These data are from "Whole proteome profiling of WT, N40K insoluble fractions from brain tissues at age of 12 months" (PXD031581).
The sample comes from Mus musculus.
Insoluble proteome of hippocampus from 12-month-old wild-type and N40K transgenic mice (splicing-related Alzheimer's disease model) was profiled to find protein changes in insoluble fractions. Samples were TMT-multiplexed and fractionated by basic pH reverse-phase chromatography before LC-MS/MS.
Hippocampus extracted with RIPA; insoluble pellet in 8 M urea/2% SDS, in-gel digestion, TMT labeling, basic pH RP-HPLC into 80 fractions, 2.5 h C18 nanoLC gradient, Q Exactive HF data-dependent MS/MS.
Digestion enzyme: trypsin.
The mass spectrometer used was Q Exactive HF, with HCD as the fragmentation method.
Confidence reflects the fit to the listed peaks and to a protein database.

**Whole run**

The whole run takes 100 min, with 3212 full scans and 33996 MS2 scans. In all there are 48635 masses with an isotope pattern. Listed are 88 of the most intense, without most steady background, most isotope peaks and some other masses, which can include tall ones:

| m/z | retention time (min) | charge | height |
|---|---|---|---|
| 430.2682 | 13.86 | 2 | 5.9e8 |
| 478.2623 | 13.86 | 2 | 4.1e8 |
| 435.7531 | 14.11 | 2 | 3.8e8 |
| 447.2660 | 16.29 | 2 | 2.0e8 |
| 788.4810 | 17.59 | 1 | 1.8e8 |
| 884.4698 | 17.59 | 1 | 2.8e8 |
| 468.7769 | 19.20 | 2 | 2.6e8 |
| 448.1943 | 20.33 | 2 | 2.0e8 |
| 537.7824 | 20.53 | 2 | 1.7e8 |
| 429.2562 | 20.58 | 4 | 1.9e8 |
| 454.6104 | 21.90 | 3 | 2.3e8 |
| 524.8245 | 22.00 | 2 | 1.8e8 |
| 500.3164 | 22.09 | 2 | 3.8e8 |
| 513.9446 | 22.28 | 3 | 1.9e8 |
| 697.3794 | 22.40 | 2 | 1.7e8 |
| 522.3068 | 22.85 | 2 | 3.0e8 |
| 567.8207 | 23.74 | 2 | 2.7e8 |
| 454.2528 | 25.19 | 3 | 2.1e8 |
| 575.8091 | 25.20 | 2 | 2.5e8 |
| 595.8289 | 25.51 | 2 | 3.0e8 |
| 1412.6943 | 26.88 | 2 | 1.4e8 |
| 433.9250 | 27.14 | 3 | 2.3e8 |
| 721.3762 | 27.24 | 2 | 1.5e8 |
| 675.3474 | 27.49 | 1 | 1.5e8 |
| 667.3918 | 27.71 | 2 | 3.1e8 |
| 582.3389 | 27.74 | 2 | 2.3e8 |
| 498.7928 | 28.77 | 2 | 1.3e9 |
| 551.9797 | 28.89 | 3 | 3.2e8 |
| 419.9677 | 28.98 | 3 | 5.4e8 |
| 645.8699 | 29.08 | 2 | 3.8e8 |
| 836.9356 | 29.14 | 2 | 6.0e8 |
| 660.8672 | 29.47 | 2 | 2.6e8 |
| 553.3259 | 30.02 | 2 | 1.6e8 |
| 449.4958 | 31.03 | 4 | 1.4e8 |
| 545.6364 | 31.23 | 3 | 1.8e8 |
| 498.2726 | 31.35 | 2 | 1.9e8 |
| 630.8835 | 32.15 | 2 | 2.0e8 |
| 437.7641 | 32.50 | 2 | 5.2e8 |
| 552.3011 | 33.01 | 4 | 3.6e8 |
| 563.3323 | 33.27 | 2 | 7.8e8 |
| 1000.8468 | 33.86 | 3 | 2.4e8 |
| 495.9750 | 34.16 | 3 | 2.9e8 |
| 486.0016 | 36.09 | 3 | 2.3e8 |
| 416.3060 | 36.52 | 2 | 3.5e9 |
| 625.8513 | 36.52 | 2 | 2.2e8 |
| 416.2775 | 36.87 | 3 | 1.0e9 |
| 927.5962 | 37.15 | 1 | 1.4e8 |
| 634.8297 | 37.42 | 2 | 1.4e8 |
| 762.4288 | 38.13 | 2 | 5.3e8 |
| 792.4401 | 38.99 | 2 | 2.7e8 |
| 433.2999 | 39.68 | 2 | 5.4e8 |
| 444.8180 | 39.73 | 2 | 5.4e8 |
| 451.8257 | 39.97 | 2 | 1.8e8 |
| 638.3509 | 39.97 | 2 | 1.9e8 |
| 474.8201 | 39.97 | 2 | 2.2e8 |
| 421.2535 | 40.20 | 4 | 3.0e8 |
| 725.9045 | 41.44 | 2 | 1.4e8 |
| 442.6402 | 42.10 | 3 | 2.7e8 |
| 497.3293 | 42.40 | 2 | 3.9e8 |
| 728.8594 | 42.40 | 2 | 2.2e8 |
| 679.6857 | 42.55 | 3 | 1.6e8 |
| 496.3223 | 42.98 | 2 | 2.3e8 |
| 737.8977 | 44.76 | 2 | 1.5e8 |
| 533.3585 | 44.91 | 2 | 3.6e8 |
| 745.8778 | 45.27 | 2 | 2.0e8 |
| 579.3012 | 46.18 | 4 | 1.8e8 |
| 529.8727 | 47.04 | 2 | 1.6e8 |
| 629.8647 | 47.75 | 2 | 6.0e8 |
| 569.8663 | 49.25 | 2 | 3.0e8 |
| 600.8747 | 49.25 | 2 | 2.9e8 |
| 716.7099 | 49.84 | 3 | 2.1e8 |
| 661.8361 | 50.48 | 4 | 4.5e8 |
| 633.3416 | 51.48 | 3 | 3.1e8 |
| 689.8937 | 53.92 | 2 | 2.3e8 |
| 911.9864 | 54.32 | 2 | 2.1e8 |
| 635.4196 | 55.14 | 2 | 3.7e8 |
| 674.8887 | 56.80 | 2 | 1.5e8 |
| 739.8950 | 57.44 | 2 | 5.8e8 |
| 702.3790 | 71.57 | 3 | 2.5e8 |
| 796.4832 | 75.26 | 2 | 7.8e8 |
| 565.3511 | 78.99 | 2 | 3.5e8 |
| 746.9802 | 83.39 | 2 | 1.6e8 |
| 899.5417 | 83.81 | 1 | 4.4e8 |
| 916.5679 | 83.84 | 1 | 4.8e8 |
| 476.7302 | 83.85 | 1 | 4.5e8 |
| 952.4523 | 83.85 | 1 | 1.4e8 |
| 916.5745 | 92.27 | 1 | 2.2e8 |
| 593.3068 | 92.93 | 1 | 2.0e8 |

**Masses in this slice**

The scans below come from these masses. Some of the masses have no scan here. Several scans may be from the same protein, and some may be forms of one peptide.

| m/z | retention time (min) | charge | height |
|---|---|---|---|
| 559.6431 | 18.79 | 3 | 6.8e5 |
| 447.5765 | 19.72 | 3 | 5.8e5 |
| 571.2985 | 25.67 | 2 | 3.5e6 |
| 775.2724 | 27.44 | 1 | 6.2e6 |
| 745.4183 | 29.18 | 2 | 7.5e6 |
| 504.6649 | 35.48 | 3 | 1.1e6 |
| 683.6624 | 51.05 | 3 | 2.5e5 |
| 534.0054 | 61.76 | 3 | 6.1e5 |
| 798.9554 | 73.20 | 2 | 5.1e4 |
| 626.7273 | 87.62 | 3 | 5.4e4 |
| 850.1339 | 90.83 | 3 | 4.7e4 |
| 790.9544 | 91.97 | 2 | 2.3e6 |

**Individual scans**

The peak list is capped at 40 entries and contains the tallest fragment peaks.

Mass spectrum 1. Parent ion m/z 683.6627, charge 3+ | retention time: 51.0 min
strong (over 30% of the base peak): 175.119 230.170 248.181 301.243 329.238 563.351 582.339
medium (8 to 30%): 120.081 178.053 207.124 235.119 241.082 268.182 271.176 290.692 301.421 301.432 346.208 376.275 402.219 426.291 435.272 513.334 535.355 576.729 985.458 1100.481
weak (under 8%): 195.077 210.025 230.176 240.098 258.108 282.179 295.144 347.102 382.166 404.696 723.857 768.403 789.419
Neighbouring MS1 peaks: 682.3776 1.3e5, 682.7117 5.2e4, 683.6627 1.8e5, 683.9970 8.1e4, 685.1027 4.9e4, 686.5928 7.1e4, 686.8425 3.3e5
Hits: {"[TMT6plex]-VPHQEEN[Deamidated]GC[Carbamidomethyl]ADFFIR": "fairly confident, 90%"}
Matched peaks: 120.08 = imm. F, 175.12 = y1, 207.12 = internal PH-CO, 230.17 = tag ion, 235.12 = internal PH, 240.10 = internal QE-H2O, 258.11 = internal QE, 271.18 = y2-NH3, 282.18 = b3^2, 295.14 = internal FF, 301.24 = a1, 329.24 = b1, 346.21 = b4^2, 347.10 = internal C[Carbamidomethyl]AD, 402.22 = b5-NH3^2, 426.29 = b2, 435.27 = y3, 535.36 = a3, 563.35 = b3, 582.34 = y4, 768.40 = y6, 985.46 = y8, 1100.48 = y9

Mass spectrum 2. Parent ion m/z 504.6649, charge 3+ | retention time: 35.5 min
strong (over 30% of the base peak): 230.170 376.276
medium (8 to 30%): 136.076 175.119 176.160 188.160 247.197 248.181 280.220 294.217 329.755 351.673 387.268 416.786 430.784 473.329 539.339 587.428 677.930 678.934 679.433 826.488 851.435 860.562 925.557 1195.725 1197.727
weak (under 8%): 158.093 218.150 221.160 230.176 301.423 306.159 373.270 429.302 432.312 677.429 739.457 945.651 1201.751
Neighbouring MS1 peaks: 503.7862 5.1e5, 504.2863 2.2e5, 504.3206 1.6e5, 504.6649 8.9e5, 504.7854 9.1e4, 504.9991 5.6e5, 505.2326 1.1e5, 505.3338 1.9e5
Hits: {"[TMT6plex]-K[TMT6plex]VSSIYK[TMT6plex]": "confident, 99%"}
Matched peaks: 136.08 = imm. Y, 230.17 = tag ion, 294.22 = b1^2, 376.28 = y1, 387.27 = b3^2, 430.78 = b4^2, 539.34 = y2, 587.43 = b1, 739.46 = y4, 826.49 = y5, 860.56 = b4, 925.56 = y6

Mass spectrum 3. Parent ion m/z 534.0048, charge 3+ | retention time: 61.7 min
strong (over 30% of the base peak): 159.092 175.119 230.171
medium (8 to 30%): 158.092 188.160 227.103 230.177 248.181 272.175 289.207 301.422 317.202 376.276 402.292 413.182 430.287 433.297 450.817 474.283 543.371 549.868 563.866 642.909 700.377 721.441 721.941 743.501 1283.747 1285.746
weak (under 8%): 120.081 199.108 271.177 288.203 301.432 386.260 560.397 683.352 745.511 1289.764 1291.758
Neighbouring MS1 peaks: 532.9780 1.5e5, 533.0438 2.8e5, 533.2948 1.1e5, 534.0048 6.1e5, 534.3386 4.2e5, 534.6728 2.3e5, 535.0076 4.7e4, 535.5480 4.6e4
Hits: {"[TMT6plex]-SIIK[TMT6plex]PEWIR": "confident, 99%"}
Matched peaks: 158.09 = y1-NH3, 159.09 = imm. W, 175.12 = y1, 199.11 = internal PE-CO, 227.10 = internal PE, 230.17 = tag ion, 271.18 = y2-NH3, 288.20 = y2, 289.21 = a1, 317.20 = b1, 402.29 = a2, 413.18 = internal PEW, 430.29 = b2, 450.82 = b4^2, 474.28 = y3, 543.37 = b3, 563.87 = b6^2, 683.35 = y5-NH3, 700.38 = y5

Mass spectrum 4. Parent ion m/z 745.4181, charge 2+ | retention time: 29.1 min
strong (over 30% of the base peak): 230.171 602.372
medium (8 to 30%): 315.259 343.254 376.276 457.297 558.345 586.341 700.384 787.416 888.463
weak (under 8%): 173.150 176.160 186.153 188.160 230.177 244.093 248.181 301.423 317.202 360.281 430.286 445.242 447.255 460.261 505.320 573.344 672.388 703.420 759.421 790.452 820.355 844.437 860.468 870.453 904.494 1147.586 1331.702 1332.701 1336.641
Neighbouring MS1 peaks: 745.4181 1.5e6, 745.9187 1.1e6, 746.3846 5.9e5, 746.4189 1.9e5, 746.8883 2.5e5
Hits: {"[TMT6plex]-LNENSTPEK[TMT6plex]": "confident, 99%"}
Matched peaks: 230.17 = tag ion, 244.09 = internal NE, 315.26 = a1, 343.25 = b1, 376.28 = y1, 457.30 = b2, 505.32 = y2, 558.35 = a3, 586.34 = b3, 602.37 = y3, 672.39 = a4, 700.38 = b4, 703.42 = y4, 759.42 = a5, 787.42 = b5, 790.45 = y5, 860.47 = a6, 870.45 = b6-H2O, 888.46 = b6, 904.49 = y6, 1147.59 = y8

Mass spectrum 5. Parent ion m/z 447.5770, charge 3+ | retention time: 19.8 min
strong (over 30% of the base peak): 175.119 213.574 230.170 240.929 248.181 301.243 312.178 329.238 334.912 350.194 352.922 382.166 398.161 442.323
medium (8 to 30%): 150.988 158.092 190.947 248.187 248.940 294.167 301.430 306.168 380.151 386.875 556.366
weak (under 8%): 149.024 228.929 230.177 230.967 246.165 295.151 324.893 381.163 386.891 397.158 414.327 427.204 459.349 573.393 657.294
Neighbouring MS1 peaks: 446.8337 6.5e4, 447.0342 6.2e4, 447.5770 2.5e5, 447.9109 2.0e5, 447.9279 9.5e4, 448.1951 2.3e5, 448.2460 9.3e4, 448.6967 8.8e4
Hits: unidentified

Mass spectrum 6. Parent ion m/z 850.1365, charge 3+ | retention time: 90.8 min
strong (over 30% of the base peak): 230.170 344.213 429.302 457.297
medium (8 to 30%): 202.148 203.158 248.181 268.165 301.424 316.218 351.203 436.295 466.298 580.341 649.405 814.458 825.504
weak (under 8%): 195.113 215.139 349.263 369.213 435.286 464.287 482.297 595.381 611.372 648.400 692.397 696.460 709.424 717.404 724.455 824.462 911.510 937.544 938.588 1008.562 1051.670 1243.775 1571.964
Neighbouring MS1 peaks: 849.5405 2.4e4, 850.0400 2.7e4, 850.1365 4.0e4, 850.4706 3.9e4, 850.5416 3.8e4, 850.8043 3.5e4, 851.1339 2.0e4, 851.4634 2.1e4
Hits: {"[TMT6plex]-VHNPFLPTPM[Oxidation]LPPPPPPPMAR": "doubtful, 30%", "[TMT6plex]-VHNPFLPTPMLPPPPPPPM[Oxidation]AR": "doubtful, 30%"}
Matched peaks (best match): 230.17 = tag ion, 466.30 = b2, 580.34 = b3, 824.46 = b5, 937.54 = b6

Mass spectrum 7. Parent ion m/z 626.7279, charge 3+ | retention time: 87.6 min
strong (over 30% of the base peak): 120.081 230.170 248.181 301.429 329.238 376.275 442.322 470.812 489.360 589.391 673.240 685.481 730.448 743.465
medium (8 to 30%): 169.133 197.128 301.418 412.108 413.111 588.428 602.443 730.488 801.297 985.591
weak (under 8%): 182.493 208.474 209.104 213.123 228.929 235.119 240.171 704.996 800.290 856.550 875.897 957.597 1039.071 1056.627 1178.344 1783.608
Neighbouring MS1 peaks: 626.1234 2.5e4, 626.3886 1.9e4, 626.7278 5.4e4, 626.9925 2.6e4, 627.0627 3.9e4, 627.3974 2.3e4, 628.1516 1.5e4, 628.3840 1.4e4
Hits: {"[TMT6plex]-VLFPGIEAHPVLK[TMT6plex]": "confident, 99%"}
Matched peaks: 120.08 = imm. F, 169.13 = internal PV-CO, 197.13 = internal PV, 209.10 = internal AH, 230.17 = tag ion, 235.12 = internal HP, 329.24 = b1, 376.28 = y1, 442.32 = b2, 489.36 = y2, 588.43 = y3, 589.39 = b3, 685.48 = y4, 743.47 = b5, 856.55 = b6, 957.60 = a7, 985.59 = b7, 1056.63 = b8

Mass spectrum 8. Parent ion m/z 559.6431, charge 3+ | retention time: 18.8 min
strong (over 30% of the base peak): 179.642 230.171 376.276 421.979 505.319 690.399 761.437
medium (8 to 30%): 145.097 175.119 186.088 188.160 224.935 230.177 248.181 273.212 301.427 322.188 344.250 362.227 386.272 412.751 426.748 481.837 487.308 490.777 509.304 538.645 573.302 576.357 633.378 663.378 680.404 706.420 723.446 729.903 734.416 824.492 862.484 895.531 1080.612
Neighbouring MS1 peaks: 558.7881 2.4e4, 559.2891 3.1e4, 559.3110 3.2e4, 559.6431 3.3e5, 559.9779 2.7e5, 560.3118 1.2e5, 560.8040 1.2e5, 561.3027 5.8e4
Hits: {"[TMT6plex]-RM[Oxidation]GPGATAGGAEK[TMT6plex]": "confident, 99%"}
Matched peaks: 186.09 = internal AGG, 230.17 = tag ion, 376.28 = y1, 386.27 = b1, 487.31 = y2-H2O, 505.32 = y2, 573.30 = b3-NH3, 576.36 = y3, 633.38 = y4, 680.40 = b5-CH4SO, 690.40 = y5, 761.44 = y6, 862.48 = y7

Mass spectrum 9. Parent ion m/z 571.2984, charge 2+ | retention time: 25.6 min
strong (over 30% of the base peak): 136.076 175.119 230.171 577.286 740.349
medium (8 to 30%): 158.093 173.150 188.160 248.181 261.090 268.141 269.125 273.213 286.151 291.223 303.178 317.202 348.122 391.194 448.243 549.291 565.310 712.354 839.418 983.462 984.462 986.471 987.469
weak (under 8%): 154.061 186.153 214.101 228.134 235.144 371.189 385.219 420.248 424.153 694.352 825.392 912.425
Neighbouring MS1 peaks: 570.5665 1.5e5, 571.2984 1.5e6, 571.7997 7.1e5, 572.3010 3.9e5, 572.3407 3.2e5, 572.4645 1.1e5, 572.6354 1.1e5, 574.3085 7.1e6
Hits: {"[TMT6plex]-SMEYVQR": "confident, 99%"}
Matched peaks: 136.08 = imm. Y, 158.09 = y1-NH3, 175.12 = y1, 228.13 = internal VQ, 230.17 = tag ion, 261.09 = internal ME, 286.15 = y2-NH3, 303.18 = y2, 317.20 = b1, 385.22 = y3-NH3, 420.25 = a2, 424.15 = internal MEY, 448.24 = b2, 549.29 = a3, 565.31 = y4, 577.29 = b3, 694.35 = y5, 712.35 = a4, 740.35 = b4, 825.39 = y6, 839.42 = b5

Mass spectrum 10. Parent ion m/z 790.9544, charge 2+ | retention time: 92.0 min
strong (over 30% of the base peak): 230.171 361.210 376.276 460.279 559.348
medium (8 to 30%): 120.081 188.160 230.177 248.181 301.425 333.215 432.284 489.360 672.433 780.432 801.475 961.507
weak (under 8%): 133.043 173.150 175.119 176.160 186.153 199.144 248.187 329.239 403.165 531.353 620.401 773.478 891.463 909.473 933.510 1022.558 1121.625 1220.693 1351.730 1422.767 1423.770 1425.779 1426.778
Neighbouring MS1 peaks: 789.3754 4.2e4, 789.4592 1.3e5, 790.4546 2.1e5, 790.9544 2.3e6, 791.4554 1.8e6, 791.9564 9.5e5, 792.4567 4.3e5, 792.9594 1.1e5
Hits: {"[TMT6plex]-MVVLEC[Carbamidomethyl]MLK[TMT6plex]": "confident, 99%"}
Matched peaks: 133.04 = imm. C(cam), 199.14 = internal VV, 230.17 = tag ion, 333.22 = a1, 361.21 = b1, 376.28 = y1, 403.17 = internal LEC[Carbamidomethyl], 432.28 = a2, 460.28 = b2, 489.36 = y2, 531.35 = a3, 559.35 = b3, 620.40 = y3, 672.43 = b4, 773.48 = a5, 780.43 = y4, 801.48 = b5, 891.46 = y5-H2O, 909.47 = y5, 933.51 = a6, 961.51 = b6, 1022.56 = y6, 1121.63 = y7, 1220.69 = y8

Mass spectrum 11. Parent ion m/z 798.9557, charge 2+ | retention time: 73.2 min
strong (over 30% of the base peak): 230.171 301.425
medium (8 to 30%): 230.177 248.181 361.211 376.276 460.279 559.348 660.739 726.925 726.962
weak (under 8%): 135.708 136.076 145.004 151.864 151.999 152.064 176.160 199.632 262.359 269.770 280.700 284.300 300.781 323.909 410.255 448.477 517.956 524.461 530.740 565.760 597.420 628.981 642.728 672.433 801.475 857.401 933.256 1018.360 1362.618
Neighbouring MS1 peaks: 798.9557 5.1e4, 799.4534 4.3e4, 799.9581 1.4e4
Against scan 10, the neutral mass is about 16.00 Da heavier. The peaks in common include that scan's b1, b2, b3, b4, b5 and y1.
Hits: {"[TMT6plex]-MVVLEC[Carbamidomethyl]M[Oxidation]LK[TMT6plex]": "confident, 99%"}
Matched peaks: 230.17 = tag ion, 361.21 = b1, 376.28 = y1, 460.28 = b2, 559.35 = b3, 672.43 = b4, 801.48 = b5

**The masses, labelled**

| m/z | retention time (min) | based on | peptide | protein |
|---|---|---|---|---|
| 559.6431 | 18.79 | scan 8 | [TMT6plex]-RM[Oxidation]GPGATAGGAEK[TMT6plex] | Rab1a |
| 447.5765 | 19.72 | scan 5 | unknown | - |
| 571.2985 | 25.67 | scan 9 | [TMT6plex]-SMEYVQR | Spred1 |
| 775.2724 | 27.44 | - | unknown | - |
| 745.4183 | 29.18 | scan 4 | [TMT6plex]-LNENSTPEK[TMT6plex] | Scn2a |
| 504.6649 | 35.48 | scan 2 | [TMT6plex]-K[TMT6plex]VSSIYK[TMT6plex] | Scn2a |
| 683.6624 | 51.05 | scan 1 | [TMT6plex]-VPHQEEN[Deamidated]GC[Carbamidomethyl]ADFFIR | Spred1 |
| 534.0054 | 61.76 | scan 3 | [TMT6plex]-SIIK[TMT6plex]PEWIR | Ube3b |
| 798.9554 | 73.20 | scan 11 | [TMT6plex]-MVVLEC[Carbamidomethyl]M[Oxidation]LK[TMT6plex] | Spred1 |
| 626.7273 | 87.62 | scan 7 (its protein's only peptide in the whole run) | [TMT6plex]-VLFPGIEAHPVLK[TMT6plex] | Plxna3 (rests on one peptide) |
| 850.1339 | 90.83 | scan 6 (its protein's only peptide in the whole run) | [TMT6plex]-VHNPFLPTPM[Oxidation]LPPPPPPPMAR (only a guess) | Nfia, if the peptide is right (rests on one peptide) |
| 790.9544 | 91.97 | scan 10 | [TMT6plex]-MVVLEC[Carbamidomethyl]MLK[TMT6plex] | Spred1 |

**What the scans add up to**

- Scans 1, 9, 10 and 11: 3 peptides of Sprouty-related, EVH1 domain-containing protein 1 (Spred1, Q924S8). These scans cover residues 47-61, 69-77 and 209-215 of its 444 residues.
- Scans 2 and 4: 2 peptides of Sodium channel protein type 2 subunit alpha (Scn2a, B1AWN6). These scans cover residues 1928-1934 and 1955-1963 of its 2006 residues.